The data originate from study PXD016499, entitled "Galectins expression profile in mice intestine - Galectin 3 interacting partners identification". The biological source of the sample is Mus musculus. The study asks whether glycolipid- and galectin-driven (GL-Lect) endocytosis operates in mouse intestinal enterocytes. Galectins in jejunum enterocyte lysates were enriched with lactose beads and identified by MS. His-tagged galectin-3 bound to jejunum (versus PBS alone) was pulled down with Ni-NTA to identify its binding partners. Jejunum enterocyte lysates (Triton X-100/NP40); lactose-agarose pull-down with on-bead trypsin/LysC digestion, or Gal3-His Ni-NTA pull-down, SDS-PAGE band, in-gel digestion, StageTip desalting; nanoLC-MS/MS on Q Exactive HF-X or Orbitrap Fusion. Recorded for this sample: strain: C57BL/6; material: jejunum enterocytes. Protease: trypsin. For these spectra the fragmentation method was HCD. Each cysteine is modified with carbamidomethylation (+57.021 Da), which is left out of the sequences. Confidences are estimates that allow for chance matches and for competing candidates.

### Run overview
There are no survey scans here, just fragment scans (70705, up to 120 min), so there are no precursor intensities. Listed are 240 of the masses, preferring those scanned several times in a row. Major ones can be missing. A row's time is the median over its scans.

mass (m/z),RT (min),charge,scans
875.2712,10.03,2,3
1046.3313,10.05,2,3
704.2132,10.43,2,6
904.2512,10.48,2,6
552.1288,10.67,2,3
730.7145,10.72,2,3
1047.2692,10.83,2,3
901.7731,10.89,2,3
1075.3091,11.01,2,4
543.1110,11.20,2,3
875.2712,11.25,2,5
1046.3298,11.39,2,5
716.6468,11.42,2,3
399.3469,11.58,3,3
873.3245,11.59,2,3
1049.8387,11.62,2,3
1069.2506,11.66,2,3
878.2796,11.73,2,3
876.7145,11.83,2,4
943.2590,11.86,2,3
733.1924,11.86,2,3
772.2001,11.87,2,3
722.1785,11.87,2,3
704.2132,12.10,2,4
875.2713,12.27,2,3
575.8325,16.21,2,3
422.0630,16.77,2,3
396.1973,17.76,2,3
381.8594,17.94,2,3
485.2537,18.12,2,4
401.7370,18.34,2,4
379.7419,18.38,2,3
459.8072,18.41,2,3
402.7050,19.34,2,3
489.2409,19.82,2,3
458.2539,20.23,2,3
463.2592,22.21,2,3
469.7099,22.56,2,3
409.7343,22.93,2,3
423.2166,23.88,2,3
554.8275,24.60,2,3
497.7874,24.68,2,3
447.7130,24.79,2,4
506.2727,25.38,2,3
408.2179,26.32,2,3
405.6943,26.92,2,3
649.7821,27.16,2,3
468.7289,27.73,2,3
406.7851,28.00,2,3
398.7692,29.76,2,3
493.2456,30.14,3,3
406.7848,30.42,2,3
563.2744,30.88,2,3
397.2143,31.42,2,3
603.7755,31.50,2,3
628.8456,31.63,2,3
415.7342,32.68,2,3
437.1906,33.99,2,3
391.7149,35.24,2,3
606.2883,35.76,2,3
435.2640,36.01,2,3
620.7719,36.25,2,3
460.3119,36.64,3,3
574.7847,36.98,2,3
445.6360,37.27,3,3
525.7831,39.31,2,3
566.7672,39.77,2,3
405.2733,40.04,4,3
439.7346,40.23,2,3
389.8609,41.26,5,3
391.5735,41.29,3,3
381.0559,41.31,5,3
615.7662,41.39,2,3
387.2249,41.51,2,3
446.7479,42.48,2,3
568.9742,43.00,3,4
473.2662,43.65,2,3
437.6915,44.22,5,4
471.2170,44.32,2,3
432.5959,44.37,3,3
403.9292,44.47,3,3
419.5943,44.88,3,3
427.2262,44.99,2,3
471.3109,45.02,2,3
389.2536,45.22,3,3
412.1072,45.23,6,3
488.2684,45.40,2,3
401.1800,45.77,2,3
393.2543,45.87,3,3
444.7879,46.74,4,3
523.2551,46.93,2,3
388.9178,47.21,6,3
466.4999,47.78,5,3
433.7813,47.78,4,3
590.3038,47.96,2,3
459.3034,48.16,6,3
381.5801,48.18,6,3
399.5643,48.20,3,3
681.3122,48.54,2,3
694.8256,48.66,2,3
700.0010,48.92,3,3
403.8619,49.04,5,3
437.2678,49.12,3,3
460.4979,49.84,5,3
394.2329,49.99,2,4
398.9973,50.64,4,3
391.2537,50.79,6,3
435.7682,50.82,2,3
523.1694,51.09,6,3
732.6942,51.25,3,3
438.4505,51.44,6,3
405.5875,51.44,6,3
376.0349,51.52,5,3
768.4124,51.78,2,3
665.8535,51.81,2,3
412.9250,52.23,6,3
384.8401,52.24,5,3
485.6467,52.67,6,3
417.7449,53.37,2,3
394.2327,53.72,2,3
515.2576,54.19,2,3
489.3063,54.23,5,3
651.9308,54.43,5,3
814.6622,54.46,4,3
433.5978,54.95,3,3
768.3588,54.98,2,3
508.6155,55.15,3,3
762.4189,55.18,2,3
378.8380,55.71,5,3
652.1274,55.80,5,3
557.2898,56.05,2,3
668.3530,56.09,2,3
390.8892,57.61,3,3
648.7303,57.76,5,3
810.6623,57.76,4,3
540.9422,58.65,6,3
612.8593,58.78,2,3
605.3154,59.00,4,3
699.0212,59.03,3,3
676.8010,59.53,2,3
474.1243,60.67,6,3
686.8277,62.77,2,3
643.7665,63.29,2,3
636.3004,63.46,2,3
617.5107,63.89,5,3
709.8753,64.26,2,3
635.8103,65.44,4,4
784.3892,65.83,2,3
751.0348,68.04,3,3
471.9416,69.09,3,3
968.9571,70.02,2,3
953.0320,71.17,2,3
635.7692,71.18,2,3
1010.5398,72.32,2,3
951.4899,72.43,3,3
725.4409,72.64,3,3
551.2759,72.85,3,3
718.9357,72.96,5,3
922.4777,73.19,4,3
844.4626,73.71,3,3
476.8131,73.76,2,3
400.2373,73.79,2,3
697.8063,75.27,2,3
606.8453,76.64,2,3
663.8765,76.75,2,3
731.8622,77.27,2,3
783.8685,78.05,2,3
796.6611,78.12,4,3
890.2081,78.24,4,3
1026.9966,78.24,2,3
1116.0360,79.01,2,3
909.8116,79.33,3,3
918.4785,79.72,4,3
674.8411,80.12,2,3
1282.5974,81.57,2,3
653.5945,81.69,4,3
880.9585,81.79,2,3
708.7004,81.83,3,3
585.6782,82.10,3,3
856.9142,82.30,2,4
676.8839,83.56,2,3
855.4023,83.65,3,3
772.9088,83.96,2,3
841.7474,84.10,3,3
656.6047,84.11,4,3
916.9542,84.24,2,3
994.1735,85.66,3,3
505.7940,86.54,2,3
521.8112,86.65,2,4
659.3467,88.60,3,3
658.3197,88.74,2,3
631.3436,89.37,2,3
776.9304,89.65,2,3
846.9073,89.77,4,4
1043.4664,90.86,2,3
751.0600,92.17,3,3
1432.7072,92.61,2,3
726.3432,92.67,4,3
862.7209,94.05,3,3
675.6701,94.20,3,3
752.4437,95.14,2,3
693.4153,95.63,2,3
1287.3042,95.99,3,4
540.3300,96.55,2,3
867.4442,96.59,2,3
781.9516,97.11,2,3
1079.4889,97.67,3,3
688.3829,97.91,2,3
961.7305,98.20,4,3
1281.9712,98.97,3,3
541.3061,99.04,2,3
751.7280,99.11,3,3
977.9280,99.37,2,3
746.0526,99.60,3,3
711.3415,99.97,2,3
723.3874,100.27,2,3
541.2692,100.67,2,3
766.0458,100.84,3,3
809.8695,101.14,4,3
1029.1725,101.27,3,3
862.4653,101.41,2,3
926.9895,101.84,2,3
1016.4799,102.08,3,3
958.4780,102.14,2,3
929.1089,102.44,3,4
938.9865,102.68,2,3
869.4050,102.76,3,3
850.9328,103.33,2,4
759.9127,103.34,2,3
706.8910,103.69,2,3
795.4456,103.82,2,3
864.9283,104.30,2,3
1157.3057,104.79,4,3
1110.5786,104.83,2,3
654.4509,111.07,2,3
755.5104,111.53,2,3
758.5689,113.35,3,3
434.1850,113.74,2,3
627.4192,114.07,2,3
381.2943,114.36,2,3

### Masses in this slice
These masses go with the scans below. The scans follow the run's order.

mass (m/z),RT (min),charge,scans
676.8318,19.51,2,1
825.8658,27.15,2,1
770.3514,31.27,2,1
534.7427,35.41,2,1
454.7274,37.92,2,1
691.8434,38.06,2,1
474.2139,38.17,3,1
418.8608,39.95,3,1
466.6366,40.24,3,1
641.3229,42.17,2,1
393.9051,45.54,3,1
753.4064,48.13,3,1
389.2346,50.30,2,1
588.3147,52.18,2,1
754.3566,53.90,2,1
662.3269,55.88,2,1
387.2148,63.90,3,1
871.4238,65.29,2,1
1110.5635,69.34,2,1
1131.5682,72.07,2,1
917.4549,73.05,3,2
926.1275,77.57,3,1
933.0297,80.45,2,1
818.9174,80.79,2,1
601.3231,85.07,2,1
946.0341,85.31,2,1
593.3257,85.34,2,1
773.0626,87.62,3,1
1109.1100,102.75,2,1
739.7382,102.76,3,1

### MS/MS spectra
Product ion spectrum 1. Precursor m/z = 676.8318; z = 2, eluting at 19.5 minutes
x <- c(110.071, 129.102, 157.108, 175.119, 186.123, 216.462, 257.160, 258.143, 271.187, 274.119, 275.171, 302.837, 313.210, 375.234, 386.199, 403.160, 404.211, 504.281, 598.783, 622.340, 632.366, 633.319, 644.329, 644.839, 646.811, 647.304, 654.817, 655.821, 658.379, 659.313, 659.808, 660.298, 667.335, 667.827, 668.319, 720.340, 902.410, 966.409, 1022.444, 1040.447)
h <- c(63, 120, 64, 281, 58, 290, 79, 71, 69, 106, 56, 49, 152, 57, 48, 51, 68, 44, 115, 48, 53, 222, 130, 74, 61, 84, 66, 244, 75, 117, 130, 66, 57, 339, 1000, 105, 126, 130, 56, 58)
Best match: RREYDEETVR (prob. 99%)
Fragment annotation:
  157.108 y(1)-H2O
  175.119 y(1)
  257.160 y(2)-NH3
  313.210 b(2)
  375.234 y(3)
  504.281 y(4)
  598.783 y(9)++
  633.319 y(5)
  667.827 precursor-H2O++
  668.319 precursor-NH3++
  720.340 b(5)
  1022.444 y(8)-H2O
  1040.447 y(8)

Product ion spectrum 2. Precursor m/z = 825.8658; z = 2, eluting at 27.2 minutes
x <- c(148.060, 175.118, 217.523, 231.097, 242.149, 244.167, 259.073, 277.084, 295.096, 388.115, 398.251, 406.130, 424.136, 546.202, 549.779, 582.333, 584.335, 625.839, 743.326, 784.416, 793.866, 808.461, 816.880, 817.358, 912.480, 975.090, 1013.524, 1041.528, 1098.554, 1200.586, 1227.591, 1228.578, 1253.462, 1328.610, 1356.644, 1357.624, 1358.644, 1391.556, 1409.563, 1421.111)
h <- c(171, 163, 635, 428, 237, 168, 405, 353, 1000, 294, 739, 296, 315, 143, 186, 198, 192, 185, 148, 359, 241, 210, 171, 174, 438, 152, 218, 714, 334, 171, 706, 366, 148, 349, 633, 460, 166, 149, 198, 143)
Best match: IQRPSTTQEGEEM(ox)E (prob. 99%)
Fragment annotation:
  148.060 y(1)
  231.097 y(2)-CH4SO
  242.149 b(2)
  277.084 y(2)-H2O
  295.096 y(2)
  398.251 b(3)
  406.130 y(3)-H2O
  424.136 y(3)
  546.202 y(5)-CH4SO
  549.779 b(10)++
  582.333 b(5)
  743.326 b(13)-H2O++
  784.416 b(7)
  793.866 precursor-CH4SO++
  817.358 precursor-NH3++
  912.480 b(8)
  1041.528 b(9)
  1098.554 b(10)
  1227.591 b(11)
  1253.462 y(11)
  1356.644 b(12)
  1391.556 y(12)-H2O
  1409.563 y(12)

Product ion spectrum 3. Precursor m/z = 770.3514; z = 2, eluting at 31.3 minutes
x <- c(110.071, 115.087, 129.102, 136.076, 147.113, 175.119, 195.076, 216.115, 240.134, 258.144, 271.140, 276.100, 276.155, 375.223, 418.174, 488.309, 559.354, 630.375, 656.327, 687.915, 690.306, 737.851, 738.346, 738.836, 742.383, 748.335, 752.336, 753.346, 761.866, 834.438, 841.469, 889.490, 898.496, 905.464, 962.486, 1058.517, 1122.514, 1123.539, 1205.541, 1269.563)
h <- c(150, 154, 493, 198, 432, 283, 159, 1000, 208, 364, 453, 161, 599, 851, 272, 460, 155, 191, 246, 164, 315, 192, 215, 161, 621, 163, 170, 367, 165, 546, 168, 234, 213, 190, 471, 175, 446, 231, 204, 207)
Best match: AAQM(ox)CGAGM(ox)AAIVEK (prob. 99%)
Fragment annotation:
  115.087 a(2)
  129.102 y(1)-H2O
  147.113 y(1)
  258.144 y(2)-H2O
  271.140 b(3)
  276.100 internal QM(ox)
  276.155 y(2)
  375.223 y(3)
  418.174 b(4)
  488.309 y(4)
  630.375 y(6)
  690.306 y(13)-H2O++
  738.346 precursor-CH4SO++
  834.438 y(8)
  898.496 y(10)-CH4SO
  905.464 y(9)
  962.486 y(10)
  1122.514 y(11)
  1269.563 y(12)

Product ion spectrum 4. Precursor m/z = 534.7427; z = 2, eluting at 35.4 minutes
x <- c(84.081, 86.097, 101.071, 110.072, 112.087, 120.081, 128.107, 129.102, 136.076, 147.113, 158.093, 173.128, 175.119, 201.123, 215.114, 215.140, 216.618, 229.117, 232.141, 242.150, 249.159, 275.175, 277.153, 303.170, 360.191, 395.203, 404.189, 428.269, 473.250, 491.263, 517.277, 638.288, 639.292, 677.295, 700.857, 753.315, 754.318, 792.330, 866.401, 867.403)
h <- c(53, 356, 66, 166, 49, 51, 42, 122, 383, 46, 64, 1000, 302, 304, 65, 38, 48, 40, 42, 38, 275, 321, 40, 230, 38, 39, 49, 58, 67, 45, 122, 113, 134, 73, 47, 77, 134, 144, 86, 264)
Best match: YIDCDLNR (prob. 99%)
Fragment annotation:
  86.097 immonium L/I
  112.087 immonium R-NH3
  136.076 immonium Y
  158.093 y(1)-NH3
  175.119 y(1)
  249.159 a(2)
  277.153 b(2)
  517.277 y(4)
  677.295 y(5)
  792.330 y(6)

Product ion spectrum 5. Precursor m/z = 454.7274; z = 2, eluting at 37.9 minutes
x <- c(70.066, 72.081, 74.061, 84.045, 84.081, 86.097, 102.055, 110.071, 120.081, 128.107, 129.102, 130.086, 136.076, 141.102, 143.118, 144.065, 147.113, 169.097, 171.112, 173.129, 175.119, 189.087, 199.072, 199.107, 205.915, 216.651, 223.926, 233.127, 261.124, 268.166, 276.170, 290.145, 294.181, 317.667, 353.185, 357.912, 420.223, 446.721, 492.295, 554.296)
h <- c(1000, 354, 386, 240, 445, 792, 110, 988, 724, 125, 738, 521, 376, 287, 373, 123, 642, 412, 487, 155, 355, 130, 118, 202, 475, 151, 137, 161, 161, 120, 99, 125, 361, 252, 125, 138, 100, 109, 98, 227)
Best match: DTEAFVAR (prob. 90%)
Fragment annotation:
  72.081 immonium V
  74.061 immonium T
  84.045 immonium E-H2O
  102.055 immonium E
  120.081 immonium F
  175.119 y(1)
  189.087 a(2)
  199.072 b(2)-H2O
  492.295 y(4)

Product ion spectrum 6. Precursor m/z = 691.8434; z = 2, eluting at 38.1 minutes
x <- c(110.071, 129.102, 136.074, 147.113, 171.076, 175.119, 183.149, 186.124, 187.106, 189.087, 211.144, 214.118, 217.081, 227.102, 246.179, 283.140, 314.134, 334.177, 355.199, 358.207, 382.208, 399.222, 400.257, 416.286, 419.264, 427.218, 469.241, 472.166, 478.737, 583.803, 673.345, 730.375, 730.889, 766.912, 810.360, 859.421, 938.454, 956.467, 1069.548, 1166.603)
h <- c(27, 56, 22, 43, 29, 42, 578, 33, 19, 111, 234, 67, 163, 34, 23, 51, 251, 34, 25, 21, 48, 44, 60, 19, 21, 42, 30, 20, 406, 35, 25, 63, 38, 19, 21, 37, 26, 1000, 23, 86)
Best match: SEPIPESNEGPVK (prob. 99%)
Fragment annotation:
  129.102 y(1)-H2O
  147.113 y(1)
  183.149 internal PI-CO
  189.087 a(2)
  211.144 internal PI
  217.081 b(2)
  227.102 internal EP
  246.179 y(2)
  314.134 b(3)
  399.222 a(4)
  400.257 y(4)
  427.218 b(4)
  478.737 y(9)++
  583.803 y(11)++
  730.375 y(7)
  859.421 y(8)
  938.454 y(9)-H2O
  956.467 y(9)
  1069.548 y(10)
  1166.603 y(11)

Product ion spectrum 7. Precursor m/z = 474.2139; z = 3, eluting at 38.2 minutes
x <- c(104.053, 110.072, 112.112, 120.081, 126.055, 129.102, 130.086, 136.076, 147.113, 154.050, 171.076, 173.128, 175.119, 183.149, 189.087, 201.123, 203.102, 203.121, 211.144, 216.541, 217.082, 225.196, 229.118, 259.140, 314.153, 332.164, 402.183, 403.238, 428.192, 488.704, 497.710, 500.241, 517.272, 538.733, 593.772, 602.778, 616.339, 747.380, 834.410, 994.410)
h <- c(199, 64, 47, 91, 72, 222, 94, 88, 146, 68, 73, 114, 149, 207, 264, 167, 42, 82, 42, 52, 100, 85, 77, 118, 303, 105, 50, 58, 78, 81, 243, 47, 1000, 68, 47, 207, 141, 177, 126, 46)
Best match: SEPIPESNEGPVK, carrying a calcium ion in place of two protons (+37.947 Da) at an undetermined site (prob. 40%); alternatively something else (prob. 60%)
Fragment annotation:
  129.102 y(1)-H2O
  130.086 y(1)-NH3
  147.113 y(1)
  189.087 a(2)
  217.082 b(2)
  488.704 y(9)-H2O++
  497.710 y(9)++
  593.772 y(11)-H2O++
  602.778 y(11)++
  994.410 y(9)

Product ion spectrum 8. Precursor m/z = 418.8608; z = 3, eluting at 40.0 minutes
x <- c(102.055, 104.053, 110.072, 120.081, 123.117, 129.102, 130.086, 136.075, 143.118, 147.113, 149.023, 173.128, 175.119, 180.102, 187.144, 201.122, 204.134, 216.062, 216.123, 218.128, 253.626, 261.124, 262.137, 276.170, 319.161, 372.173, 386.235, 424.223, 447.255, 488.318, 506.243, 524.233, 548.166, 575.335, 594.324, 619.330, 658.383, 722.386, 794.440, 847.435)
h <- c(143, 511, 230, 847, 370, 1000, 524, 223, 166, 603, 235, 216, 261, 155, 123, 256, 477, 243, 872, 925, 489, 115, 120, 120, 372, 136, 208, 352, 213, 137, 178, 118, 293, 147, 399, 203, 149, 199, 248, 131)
Best match: M(ox)D(-h2o)SESLFKDGK (prob. 35%); alternatively M(ox)DSE(-h2o)SLFKDGK (prob. 30%); alternatively M(ox)DS(-h2o)ESLFKDGK (prob. 25%)
These differ only in where the modification sits.
Fragment annotation (top candidate):
  102.055 immonium E
  104.053 immonium M
  120.081 immonium F
  129.102 y(1)-H2O
  130.086 y(1)-NH3
  147.113 y(1)
  204.134 y(2)
  319.161 y(3)
  447.255 y(4)
  548.166 b(5)
  594.324 y(5)
  794.440 y(7)

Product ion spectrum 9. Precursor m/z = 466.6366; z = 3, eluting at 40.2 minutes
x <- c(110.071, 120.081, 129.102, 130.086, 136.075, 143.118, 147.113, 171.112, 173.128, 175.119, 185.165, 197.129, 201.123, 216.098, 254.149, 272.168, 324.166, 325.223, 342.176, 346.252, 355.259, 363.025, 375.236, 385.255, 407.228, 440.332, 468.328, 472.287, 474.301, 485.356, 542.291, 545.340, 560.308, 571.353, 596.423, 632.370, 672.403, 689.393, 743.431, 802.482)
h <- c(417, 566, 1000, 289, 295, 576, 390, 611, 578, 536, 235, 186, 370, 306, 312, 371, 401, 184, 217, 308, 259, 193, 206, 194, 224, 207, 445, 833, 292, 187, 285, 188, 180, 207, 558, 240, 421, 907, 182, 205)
Best match: RIVVKLGSAVVTR (prob. 99%)
Fragment annotation:
  175.119 y(1)
  216.098 internal GSA
  346.252 b(6)-H2O++
  355.259 b(6)++
  375.236 y(3)
  440.332 a(4)
  468.328 b(4)
  474.301 y(4)
  545.340 y(5)
  596.423 b(5)
  632.370 y(6)
  689.393 y(7)
  802.482 y(8)

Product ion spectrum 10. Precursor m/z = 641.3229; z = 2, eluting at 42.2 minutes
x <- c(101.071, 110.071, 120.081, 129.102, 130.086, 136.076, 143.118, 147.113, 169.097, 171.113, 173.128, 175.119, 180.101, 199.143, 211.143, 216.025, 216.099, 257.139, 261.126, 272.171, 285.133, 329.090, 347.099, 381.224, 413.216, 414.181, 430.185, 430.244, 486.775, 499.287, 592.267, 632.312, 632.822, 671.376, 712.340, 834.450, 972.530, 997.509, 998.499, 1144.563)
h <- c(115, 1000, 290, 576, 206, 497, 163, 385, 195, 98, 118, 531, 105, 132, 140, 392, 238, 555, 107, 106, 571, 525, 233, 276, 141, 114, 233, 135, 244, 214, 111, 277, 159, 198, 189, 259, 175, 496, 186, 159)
Best match: HFYYAAVPSAR (prob. 99%)
Fragment annotation:
  110.071 immonium H
  120.081 immonium F
  136.076 immonium Y
  143.118 internal AV-CO
  171.113 internal AV
  175.119 y(1)
  257.139 a(2)
  285.133 b(2)
  413.216 y(4)-NH3
  430.185 b(3)-H2O
  430.244 y(4)
  632.312 precursor-H2O++
  671.376 y(7)
  834.450 y(8)
  997.509 y(9)
  1144.563 y(10)

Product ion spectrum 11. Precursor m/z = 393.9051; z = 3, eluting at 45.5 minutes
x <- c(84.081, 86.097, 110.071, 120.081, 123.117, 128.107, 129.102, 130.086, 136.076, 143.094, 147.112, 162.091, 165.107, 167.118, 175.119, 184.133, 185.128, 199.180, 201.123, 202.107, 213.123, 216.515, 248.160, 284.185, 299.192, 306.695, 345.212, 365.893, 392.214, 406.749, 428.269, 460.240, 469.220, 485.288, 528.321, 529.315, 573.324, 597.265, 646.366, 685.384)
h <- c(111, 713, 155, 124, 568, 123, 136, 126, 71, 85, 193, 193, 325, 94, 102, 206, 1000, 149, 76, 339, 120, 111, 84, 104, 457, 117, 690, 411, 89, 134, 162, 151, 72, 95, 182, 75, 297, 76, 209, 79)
Best match: IIAVHPQFVR (prob. 90%)
Fragment annotation:
  86.097 immonium L/I
  110.071 immonium H
  120.081 immonium F
  175.119 y(1)
  199.180 a(2)
  392.214 y(6)++
  646.366 y(5)

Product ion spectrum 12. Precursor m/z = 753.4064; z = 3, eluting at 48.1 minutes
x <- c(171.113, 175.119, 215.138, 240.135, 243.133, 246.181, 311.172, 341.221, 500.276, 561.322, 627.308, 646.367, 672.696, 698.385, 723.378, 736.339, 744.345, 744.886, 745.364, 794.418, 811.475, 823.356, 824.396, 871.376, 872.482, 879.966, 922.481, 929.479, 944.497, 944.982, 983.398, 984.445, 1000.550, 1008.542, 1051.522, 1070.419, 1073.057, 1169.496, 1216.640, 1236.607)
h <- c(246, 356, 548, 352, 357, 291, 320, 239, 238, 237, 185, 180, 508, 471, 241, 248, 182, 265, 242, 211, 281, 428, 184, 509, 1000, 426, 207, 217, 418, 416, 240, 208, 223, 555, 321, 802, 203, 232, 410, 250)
Best match: IEKEGMQLISEKPETEAVVK (prob. 99%)
Fragment annotation:
  215.138 a(2)
  243.133 b(2)
  246.181 y(2)
  500.276 b(4)
  646.367 y(6)
  672.696 y(18)+++
  872.482 y(8)
  879.966 y(16)++
  929.479 b(8)
  944.497 y(17)++
  1000.550 y(9)
  1008.542 y(18)++
  1073.057 y(19)++
  1216.640 y(11)

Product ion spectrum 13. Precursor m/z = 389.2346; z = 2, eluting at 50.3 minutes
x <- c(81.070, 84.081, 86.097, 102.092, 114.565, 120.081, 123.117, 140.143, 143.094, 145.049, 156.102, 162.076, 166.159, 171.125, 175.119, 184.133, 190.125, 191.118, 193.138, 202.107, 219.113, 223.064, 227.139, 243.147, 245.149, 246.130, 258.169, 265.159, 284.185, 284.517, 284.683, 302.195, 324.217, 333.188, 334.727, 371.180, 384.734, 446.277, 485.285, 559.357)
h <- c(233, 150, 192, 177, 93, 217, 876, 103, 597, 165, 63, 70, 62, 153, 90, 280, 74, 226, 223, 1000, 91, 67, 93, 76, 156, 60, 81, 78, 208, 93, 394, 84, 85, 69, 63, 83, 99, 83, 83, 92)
Best match: AFLLSAR (prob. 90%)
Fragment annotation:
  86.097 immonium L/I
  120.081 immonium F
  175.119 y(1)
  191.118 a(2)
  219.113 b(2)
  333.188 y(3)
  446.277 y(4)
  559.357 y(5)

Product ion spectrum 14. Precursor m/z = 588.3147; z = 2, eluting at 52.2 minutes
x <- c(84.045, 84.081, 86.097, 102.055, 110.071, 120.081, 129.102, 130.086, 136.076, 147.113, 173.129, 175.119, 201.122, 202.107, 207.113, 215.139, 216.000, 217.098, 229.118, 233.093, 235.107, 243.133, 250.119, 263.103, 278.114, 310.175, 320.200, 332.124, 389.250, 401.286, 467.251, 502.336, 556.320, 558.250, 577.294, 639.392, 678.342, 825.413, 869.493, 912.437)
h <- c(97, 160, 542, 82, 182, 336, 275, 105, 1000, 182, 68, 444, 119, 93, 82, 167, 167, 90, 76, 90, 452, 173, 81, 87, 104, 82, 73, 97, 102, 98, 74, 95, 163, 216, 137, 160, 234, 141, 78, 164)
Best match: LEFM(ox)HILTR (prob. 99%)
Fragment annotation:
  84.045 immonium E-H2O
  86.097 immonium L/I
  102.055 immonium E
  110.071 immonium H
  120.081 immonium F
  175.119 y(1)
  215.139 a(2)
  243.133 b(2)
  320.200 y(5)++
  389.250 y(3)
  467.251 y(7)++
  502.336 y(4)
  639.392 y(5)
  869.493 y(7)-CH4SO

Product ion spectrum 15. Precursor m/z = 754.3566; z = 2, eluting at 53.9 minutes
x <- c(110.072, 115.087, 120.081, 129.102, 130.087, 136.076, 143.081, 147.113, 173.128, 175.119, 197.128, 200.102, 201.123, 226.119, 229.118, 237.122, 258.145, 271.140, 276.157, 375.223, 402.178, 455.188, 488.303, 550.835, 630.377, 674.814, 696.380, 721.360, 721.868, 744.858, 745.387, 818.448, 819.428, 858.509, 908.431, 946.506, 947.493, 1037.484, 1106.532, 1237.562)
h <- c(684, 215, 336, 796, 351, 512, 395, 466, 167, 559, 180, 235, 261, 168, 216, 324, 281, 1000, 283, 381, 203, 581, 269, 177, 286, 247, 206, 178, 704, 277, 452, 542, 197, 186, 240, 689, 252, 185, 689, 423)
Against scan 3, this peptide measures about 31.99 Da lighter. Shared peaks include that scan's b(3), y(1), y(2), y(3), y(4) and y(6). Shifted by that mass: that scan's y(12) to 1237.562.
Best match: AAQMCGAGMAAIVEK (prob. 99%)
Fragment annotation:
  115.087 a(2)
  129.102 y(1)-H2O
  130.087 y(1)-NH3
  143.081 b(2)
  147.113 y(1)
  200.102 internal AQ
  201.123 internal VE-CO
  229.118 internal VE
  258.145 y(2)-H2O
  271.140 b(3)
  276.157 y(2)
  375.223 y(3)
  402.178 b(4)
  488.303 y(4)
  630.377 y(6)
  674.814 y(13)-NH3++
  818.448 y(8)
  946.506 y(10)
  1106.532 y(11)
  1237.562 y(12)

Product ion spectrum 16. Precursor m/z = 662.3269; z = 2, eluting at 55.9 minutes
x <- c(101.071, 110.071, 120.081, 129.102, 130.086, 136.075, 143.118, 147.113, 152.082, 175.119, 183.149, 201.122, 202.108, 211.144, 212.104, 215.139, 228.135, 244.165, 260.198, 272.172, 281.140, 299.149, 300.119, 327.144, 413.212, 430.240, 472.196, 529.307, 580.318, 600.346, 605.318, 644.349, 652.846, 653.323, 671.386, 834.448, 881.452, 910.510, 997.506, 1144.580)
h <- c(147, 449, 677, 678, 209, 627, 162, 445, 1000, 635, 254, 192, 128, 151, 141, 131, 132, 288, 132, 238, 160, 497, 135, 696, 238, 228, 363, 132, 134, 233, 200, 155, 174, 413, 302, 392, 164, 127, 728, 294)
Against scan 10, the neutral mass is about 42.01 Da heavier. The peaks in common include that scan's y(1), y(4), y(7), y(8), y(9) and y(10). Shifted by that mass: that scan's b(2) to 327.144.
Best match: (ac)-HFYYAAVPSAR (prob. 85%); alternatively something else (prob. 15%)
Fragment annotation:
  110.071 immonium H
  120.081 immonium F
  136.075 immonium Y
  152.082 a(1)
  175.119 y(1)
  299.149 a(2)
  327.144 b(2)
  413.212 y(4)-NH3
  430.240 y(4)
  472.196 b(3)-H2O
  529.307 y(5)
  600.346 y(6)
  653.323 precursor-H2O++
  671.386 y(7)
  834.448 y(8)
  997.506 y(9)
  1144.580 y(10)

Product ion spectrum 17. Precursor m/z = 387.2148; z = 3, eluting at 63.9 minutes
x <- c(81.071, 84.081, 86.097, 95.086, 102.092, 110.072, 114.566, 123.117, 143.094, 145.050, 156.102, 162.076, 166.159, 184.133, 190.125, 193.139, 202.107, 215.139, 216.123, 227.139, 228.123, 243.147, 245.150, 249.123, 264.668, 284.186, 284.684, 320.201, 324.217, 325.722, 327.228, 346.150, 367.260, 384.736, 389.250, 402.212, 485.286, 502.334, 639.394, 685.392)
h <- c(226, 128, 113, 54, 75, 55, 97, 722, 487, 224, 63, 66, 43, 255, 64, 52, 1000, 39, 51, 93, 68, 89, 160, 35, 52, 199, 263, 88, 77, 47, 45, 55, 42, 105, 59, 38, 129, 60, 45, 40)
Relative to scan 14, this peptide measures about 15.99 Da lighter. Recurring here: scan 14's y(3), y(4), y(5) and y(5)++.
Best match: LEFMHILTR (prob. 90%)
Fragment annotation:
  86.097 immonium L/I
  110.072 immonium H
  215.139 a(2)
  320.201 y(5)++
  389.250 y(3)
  502.334 y(4)
  639.394 y(5)

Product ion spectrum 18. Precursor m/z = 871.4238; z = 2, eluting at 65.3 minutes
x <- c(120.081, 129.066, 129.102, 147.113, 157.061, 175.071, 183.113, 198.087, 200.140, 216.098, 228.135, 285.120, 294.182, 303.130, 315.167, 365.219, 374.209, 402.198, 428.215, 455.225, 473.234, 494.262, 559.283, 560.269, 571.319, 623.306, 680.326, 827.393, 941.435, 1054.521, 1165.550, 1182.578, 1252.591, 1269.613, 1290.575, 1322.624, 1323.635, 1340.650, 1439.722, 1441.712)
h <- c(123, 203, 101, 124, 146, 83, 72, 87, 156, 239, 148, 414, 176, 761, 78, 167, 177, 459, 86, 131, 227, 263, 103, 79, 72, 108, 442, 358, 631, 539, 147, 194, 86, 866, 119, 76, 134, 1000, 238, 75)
Best match: SSQVASQLNFGEEAFK (prob. 99%)
Fragment annotation:
  120.081 immonium F
  129.102 y(1)-H2O
  147.113 y(1)
  157.061 b(2)-H2O
  175.071 b(2)
  198.087 internal SQ-H2O
  200.140 internal QV-CO
  216.098 internal SQ
  228.135 internal QV
  285.120 b(3)-H2O
  294.182 y(2)
  303.130 b(3)
  315.167 internal SQV
  365.219 y(3)
  402.198 b(4)
  455.225 b(5)-H2O
  473.234 b(5)
  494.262 y(4)
  560.269 b(6)
  623.306 y(5)
  680.326 y(6)
  827.393 y(7)
  941.435 y(8)
  1054.521 y(9)
  1165.550 y(10)-NH3
  1182.578 y(10)
  1252.591 y(11)-NH3
  1269.613 y(11)
  1323.635 y(12)-NH3
  1340.650 y(12)
  1439.722 y(13)

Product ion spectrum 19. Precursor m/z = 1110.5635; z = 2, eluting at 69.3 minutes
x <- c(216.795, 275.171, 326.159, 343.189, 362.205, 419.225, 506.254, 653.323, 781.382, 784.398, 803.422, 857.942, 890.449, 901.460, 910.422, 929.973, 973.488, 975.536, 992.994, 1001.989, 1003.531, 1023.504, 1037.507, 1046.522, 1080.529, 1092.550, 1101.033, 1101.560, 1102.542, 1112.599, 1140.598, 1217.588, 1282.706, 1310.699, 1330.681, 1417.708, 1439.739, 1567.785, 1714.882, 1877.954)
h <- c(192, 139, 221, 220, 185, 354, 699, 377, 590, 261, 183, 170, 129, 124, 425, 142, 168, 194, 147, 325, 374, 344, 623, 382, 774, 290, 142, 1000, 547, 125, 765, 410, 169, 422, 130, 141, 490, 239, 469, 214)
Best match: WRYPSLSLHGIEGAFSGSGAK (prob. 99%)
Fragment annotation:
  275.171 y(3)
  326.159 b(2)-NH3
  343.189 b(2)
  362.205 y(4)
  419.225 y(5)
  506.254 b(3)
  653.323 y(7)
  781.382 y(9)
  784.398 b(14)++
  803.422 b(6)
  857.942 b(15)++
  890.449 b(7)
  901.460 b(16)++
  910.422 y(10)
  929.973 b(17)++
  973.488 b(18)++
  975.536 a(8)
  992.994 b(19)-H2O++
  1001.989 b(19)++
  1003.531 b(8)
  1023.504 y(11)
  1037.507 b(20)++
  1080.529 y(12)
  1101.560 precursor-H2O++
  1112.599 a(9)
  1140.598 b(9)
  1217.588 y(13)
  1282.706 a(11)
  1310.699 b(11)
  1330.681 y(14)
  1417.708 y(15)
  1439.739 b(12)
  1567.785 b(14)
  1714.882 b(15)
  1877.954 y(19)

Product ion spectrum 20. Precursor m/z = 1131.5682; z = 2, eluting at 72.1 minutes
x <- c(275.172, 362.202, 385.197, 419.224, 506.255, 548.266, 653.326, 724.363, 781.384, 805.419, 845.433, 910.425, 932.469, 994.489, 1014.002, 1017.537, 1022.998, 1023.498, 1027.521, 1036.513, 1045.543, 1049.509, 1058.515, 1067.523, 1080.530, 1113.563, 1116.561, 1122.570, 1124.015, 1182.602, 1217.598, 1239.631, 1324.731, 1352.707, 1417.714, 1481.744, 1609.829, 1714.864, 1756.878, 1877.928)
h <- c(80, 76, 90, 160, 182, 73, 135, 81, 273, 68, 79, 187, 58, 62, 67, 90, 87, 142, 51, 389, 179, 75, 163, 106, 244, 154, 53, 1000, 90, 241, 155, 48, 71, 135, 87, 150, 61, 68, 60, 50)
Compared with scan 19, the neutral mass is about 42.01 Da heavier. Shared peaks include that scan's y(7), y(9), y(10), y(11), y(12), y(13), y(15) and y(19). Moved by the same mass: that scan's b(2) to 385.197, b(3) to 548.266, b(6) to 845.433, b(7) to 932.469, b(8) to 1045.543.
Best match: (ac)-WRYPSLSLHGIEGAFSGSGAK (prob. 85%); alternatively something else (prob. 15%)
Fragment annotation:
  275.172 y(3)
  362.202 y(4)
  385.197 b(2)
  419.224 y(5)
  506.255 y(6)
  548.266 b(3)
  653.326 y(7)
  724.363 y(8)
  781.384 y(9)
  805.419 b(14)++
  845.433 b(6)
  910.425 y(10)
  932.469 b(7)
  994.489 b(18)++
  1014.002 b(19)-H2O++
  1017.537 y(20)++
  1022.998 b(19)++
  1023.498 y(11)
  1027.521 b(8)-H2O
  1045.543 b(8)
  1049.509 b(20)-H2O++
  1058.515 b(20)++
  1080.530 y(12)
  1122.570 precursor-H2O++
  1182.602 b(9)
  1217.598 y(13)
  1239.631 b(10)
  1352.707 b(11)
  1417.714 y(15)
  1481.744 b(12)
  1609.829 b(14)
  1714.864 y(18)
  1756.878 b(15)
  1877.928 y(19)

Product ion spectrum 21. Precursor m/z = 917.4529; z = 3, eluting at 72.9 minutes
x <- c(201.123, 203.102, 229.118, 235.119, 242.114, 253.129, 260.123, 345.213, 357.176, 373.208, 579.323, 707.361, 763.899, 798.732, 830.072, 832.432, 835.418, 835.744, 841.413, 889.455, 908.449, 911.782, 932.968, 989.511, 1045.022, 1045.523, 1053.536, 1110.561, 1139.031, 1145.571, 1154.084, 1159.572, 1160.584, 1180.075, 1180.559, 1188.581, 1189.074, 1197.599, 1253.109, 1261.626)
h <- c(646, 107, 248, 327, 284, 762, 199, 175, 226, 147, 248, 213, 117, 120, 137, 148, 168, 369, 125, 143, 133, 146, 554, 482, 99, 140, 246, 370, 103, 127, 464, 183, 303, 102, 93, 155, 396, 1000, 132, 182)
Best match: DLQSSNQLSNHISSLFREDQIYR (prob. 99%)
Fragment annotation:
  201.123 a(2)
  229.118 b(2)
  357.176 b(3)
  579.323 y(4)
  707.361 y(11)++
  763.899 y(12)++
  798.732 y(20)+++
  832.432 y(13)++
  841.413 y(21)+++
  889.455 y(14)++
  911.782 precursor-NH3+++
  932.968 y(15)++
  989.511 y(16)++
  1045.022 y(17)-NH3++
  1045.523 y(17)-NH3++ isotope
  1053.536 y(17)++
  1110.561 y(18)++
  1145.571 y(19)-NH3++
  1154.084 y(19)++
  1188.581 y(20)-H2O++
  1189.074 y(20)-NH3++
  1197.599 y(20)++
  1253.109 y(21)-NH3++
  1261.626 y(21)++

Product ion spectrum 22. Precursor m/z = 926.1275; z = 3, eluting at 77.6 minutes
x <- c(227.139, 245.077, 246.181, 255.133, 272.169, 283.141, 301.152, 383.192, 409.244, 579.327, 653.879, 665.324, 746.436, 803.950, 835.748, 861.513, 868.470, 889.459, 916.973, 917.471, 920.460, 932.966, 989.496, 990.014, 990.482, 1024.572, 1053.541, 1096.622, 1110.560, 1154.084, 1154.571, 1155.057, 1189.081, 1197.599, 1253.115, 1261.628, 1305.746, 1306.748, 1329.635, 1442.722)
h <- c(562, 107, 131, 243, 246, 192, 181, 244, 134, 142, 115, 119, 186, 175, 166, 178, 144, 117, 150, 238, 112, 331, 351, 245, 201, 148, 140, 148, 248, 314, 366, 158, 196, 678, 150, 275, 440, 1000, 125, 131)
Best match: (+26)-DLQSSNQLSNHISSLFREDQIYR (prob. 35%); alternatively something else (prob. 65%)
Fragment annotation:
  227.139 a(2)
  245.077 internal ED
  255.133 b(2)
  383.192 b(3)
  579.327 y(4)
  889.459 y(14)++
  920.460 precursor-NH3+++
  932.966 y(15)++
  989.496 y(16)++
  1053.541 y(17)++
  1110.560 y(18)++
  1154.084 y(19)++
  1154.571 b(20)-H2O++
  1155.057 b(20)-NH3++
  1189.081 y(20)-NH3++
  1197.599 y(20)++
  1253.115 y(21)-NH3++
  1261.628 y(21)++

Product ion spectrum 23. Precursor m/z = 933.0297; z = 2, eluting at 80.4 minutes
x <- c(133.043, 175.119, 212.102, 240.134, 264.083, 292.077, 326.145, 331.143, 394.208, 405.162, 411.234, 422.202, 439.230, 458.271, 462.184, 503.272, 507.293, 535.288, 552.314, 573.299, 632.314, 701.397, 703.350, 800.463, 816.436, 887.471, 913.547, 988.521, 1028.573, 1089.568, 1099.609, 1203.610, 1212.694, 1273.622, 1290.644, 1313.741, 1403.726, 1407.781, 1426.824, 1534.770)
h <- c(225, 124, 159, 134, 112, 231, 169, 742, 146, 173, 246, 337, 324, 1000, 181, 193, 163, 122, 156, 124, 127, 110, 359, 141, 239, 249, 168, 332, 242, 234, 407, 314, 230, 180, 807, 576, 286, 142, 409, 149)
Best match: GGPNIITLADIVKDPVSR (prob. 99%)
Fragment annotation:
  175.119 y(1)
  212.102 b(3)
  326.145 b(4)
  411.234 a(5)
  422.202 b(5)-NH3
  439.230 b(5)
  458.271 y(4)
  535.288 b(6)-NH3
  552.314 b(6)
  573.299 y(5)
  701.397 y(6)
  800.463 y(7)
  913.547 y(8)
  1028.573 y(9)
  1099.609 y(10)
  1212.694 y(11)
  1313.741 y(12)
  1407.781 b(14)
  1426.824 y(13)
Looks chimeric with: AVCMLSNTTAIAEAWAR (2+), giving b(3) 331.143, b(4) 462.184, y(4) 503.272, y(5) 632.314, y(6) 703.350, y(7) 816.436, y(8) 887.471, y(9) 988.521, y(10) 1089.568, y(11) 1203.610, y(12) 1290.644, y(13) 1403.726, y(14) 1534.770

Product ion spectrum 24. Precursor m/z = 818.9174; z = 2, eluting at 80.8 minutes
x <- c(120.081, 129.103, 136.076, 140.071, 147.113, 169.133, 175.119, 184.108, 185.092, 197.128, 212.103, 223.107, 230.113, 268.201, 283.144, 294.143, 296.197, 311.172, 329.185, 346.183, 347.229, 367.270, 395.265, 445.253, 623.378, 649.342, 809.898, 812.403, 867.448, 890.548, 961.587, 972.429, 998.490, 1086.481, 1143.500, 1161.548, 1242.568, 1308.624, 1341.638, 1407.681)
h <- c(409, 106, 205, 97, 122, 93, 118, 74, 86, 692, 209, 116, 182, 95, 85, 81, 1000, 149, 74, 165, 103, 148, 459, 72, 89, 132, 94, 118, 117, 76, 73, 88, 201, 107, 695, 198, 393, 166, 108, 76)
Best match: (+26)-IGVVVGNCYGFVGNR (prob. 90%)
Fragment annotation:
  120.081 immonium F
  136.076 immonium Y
  169.133 a(2)
  175.119 y(1)
  197.128 b(2)
  268.201 a(3)
  296.197 b(3)
  346.183 y(3)
  367.270 a(4)
  395.265 b(4)
  445.253 y(4)
  649.342 y(6)
  812.403 y(7)
  972.429 y(8)
  1086.481 y(9)
  1143.500 y(10)
  1242.568 y(11)
  1341.638 y(12)

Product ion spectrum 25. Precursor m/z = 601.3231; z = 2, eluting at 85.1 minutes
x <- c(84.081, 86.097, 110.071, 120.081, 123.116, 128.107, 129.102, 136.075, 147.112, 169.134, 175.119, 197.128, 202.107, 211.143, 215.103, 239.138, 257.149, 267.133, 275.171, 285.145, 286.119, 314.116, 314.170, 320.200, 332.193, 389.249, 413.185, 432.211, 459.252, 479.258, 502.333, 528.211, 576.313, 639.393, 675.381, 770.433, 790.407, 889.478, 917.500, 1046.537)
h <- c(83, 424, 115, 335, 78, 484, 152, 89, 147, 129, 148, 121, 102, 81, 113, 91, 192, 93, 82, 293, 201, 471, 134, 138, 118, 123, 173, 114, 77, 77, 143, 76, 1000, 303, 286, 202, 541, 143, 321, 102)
Relative to scan 17, the neutral mass is about 42.01 Da heavier. The peaks in common include that scan's y(3), y(4), y(5) and y(5)++.
Best match: (ac)-LEFMHILTR (prob. 85%); alternatively something else (prob. 15%)
Fragment annotation:
  86.097 immonium L/I
  110.071 immonium H
  120.081 immonium F
  128.107 a(1)
  175.119 y(1)
  257.149 a(2)
  267.133 b(2)-H2O
  285.145 b(2)
  320.200 y(5)++
  389.249 y(3)
  432.211 b(3)
  459.252 y(7)++
  502.333 y(4)
  639.393 y(5)
  770.433 y(6)
  917.500 y(7)
  1046.537 y(8)

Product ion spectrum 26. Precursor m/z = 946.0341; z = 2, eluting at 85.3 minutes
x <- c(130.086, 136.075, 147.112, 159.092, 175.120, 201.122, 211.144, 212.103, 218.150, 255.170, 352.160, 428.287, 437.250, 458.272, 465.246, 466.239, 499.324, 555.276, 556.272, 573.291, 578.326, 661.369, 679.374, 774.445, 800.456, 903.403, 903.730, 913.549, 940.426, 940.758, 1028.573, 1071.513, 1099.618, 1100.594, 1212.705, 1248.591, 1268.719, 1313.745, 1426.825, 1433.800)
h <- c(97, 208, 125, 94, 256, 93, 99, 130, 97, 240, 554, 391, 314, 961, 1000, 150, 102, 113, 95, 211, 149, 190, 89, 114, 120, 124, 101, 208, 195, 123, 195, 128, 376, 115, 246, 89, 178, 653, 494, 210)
Relative to scan 23, the neutral mass is about 26.01 Da heavier. The peaks in common include that scan's y(5), y(7), y(8), y(9), y(10), y(11), y(12) and y(13). Shifted by that mass: scan 23's b(4) to 352.160, b(5) to 465.246, b(6) to 578.326, b(14) to 1433.800.
Best match: (+26)-GGPNIITLADIVKDPVSR (prob. 85%); alternatively something else (prob. 15%)
Fragment annotation:
  175.120 y(1)
  212.103 internal PN
  352.160 b(4)
  437.250 a(5)
  458.272 y(4)
  465.246 b(5)
  556.272 y(5)-NH3
  573.291 y(5)
  578.326 b(6)
  661.369 b(7)-H2O
  679.374 b(7)
  774.445 b(8)-H2O
  800.456 y(7)
  913.549 y(8)
  1028.573 y(9)
  1099.618 y(10)
  1212.705 y(11)
  1313.745 y(12)
  1426.825 y(13)
  1433.800 b(14)

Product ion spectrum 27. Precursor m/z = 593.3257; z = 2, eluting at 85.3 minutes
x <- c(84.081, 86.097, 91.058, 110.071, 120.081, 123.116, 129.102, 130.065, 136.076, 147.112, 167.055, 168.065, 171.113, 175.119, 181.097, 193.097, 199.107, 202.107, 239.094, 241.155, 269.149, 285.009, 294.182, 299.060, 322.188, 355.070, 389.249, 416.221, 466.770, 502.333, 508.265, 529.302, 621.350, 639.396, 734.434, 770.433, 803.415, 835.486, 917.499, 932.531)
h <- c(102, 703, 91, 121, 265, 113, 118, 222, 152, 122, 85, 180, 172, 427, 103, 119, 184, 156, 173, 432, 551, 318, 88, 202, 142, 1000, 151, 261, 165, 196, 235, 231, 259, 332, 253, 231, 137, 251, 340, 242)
Compared with scan 17, the neutral mass is about 26.01 Da heavier. Shared peaks include that scan's y(3), y(4) and y(5).
Best match: (+26)-LEFMHILTR (prob. 90%)
Fragment annotation:
  86.097 immonium L/I
  110.071 immonium H
  120.081 immonium F
  175.119 y(1)
  241.155 a(2)
  269.149 b(2)
  389.249 y(3)
  416.221 b(3)
  502.333 y(4)
  639.396 y(5)
  770.433 y(6)
  917.499 y(7)

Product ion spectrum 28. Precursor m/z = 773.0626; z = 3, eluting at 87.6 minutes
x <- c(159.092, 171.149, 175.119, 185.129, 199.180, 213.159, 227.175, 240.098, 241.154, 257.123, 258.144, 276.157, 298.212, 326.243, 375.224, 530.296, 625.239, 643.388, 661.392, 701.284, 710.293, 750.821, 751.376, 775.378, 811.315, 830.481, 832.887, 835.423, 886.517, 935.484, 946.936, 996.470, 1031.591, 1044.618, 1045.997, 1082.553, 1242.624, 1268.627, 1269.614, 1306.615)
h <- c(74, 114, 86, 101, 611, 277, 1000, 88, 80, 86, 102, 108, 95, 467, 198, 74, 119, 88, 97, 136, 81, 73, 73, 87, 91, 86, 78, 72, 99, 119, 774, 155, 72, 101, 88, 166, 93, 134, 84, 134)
Best match: LLVVPMDGSHWFTMQTVVEK (prob. 99%)
Fragment annotation:
  159.092 immonium W
  199.180 a(2)
  213.159 internal LV
  227.175 b(2)
  258.144 y(2)-H2O
  276.157 y(2)
  326.243 b(3)
  375.224 y(3)
  625.239 internal PMDGSH
  775.378 y(13)++
  832.887 y(14)++
  935.484 y(8)
  946.936 y(16)++
  996.470 y(17)++
  1045.997 y(18)++
  1082.553 y(9)
  1268.627 y(10)

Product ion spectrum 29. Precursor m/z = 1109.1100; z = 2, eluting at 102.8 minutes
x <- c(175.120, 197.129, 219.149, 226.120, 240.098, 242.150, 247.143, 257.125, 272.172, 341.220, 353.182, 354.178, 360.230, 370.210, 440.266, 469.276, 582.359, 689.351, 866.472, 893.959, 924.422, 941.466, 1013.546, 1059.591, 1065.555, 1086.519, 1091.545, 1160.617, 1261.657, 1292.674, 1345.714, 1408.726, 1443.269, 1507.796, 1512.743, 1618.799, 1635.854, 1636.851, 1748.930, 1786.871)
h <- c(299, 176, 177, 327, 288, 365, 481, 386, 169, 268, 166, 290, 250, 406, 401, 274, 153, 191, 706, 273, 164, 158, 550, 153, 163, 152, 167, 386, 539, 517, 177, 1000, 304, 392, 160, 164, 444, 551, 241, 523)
Best match: VLQQLQVFTFFPESLPAPR (prob. 99%)
Fragment annotation:
  175.120 y(1)
  219.149 internal VF-CO
  242.150 internal LQ
  247.143 internal VF
  257.125 internal QQ
  272.172 y(2)
  341.220 b(3)
  370.210 internal LQQ
  440.266 y(4)
  469.276 b(4)
  582.359 b(5)
  866.472 y(8)
  1013.546 y(9)
  1059.591 y(18)++
  1160.617 y(10)
  1261.657 y(11)
  1408.726 y(12)
  1507.796 y(13)
  1618.799 y(14)-NH3
  1635.854 y(14)
  1636.851 y(14) isotope
  1748.930 y(15)

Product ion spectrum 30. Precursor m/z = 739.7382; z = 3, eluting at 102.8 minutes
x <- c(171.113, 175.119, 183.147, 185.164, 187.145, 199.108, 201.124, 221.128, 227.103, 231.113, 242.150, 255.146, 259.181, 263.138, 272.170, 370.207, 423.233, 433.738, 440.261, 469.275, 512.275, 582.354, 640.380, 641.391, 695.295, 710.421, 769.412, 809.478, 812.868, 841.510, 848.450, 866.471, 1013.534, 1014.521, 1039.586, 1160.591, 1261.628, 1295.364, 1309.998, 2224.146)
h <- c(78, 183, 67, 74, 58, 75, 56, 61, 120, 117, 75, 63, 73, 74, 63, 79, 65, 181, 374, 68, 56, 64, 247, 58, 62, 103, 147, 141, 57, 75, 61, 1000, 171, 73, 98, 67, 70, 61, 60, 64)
Same neutral mass as scan 29, at another charge and at about the same time. The peaks in common include that scan's b(4), b(5), y(1), y(2), y(4), y(8) and y(9).
Best match: VLQQLQVFTFFPESLPAPR (prob. 99%)
Fragment annotation:
  175.119 y(1)
  185.164 a(2)
  199.108 internal PE-CO
  201.124 internal SL
  227.103 internal PE
  242.150 internal LQ
  255.146 y(2)-NH3
  272.170 y(2)
  370.207 internal LQQ
  423.233 y(4)-NH3
  433.738 y(8)++
  440.261 y(4)
  469.275 b(4)
  582.354 b(5)
  640.380 y(6)
  710.421 b(6)
  769.412 y(7)
  809.478 b(7)
  848.450 y(8)-H2O
  866.471 y(8)
  1013.534 y(9)
  1039.586 b(9)-H2O
  1160.591 y(10)

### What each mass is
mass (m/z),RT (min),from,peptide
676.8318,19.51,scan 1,RREYDEETVR
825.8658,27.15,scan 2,IQRPSTTQEGEEM(ox)E
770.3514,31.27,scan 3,AAQM(ox)CGAGM(ox)AAIVEK
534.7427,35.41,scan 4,YIDCDLNR
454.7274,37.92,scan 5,DTEAFVAR
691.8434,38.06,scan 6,SEPIPESNEGPVK
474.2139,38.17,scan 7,"SEPIPESNEGPVK, carrying a calcium ion in place of two protons (+37.947 Da) at an undetermined site (only a guess)"
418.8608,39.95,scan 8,M(ox)D(-h2o)SESLFKDGK (site uncertain)
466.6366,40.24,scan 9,RIVVKLGSAVVTR
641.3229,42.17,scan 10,HFYYAAVPSAR
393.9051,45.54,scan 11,IIAVHPQFVR
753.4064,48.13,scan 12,IEKEGMQLISEKPETEAVVK
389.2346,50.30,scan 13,AFLLSAR
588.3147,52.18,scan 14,LEFM(ox)HILTR
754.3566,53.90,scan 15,AAQMCGAGMAAIVEK
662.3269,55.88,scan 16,(ac)-HFYYAAVPSAR
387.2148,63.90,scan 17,LEFMHILTR
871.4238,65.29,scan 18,SSQVASQLNFGEEAFK
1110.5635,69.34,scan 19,WRYPSLSLHGIEGAFSGSGAK
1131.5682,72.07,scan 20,(ac)-WRYPSLSLHGIEGAFSGSGAK
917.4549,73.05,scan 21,DLQSSNQLSNHISSLFREDQIYR
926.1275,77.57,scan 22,(+26)-DLQSSNQLSNHISSLFREDQIYR (only a guess)
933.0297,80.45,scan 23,GGPNIITLADIVKDPVSR
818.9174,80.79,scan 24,(+26)-IGVVVGNCYGFVGNR
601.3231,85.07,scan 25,(ac)-LEFMHILTR
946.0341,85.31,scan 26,(+26)-GGPNIITLADIVKDPVSR
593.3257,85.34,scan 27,(+26)-LEFMHILTR
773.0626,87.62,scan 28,LLVVPMDGSHWFTMQTVVEK
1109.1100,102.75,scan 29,VLQQLQVFTFFPESLPAPR
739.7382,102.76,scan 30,VLQQLQVFTFFPESLPAPR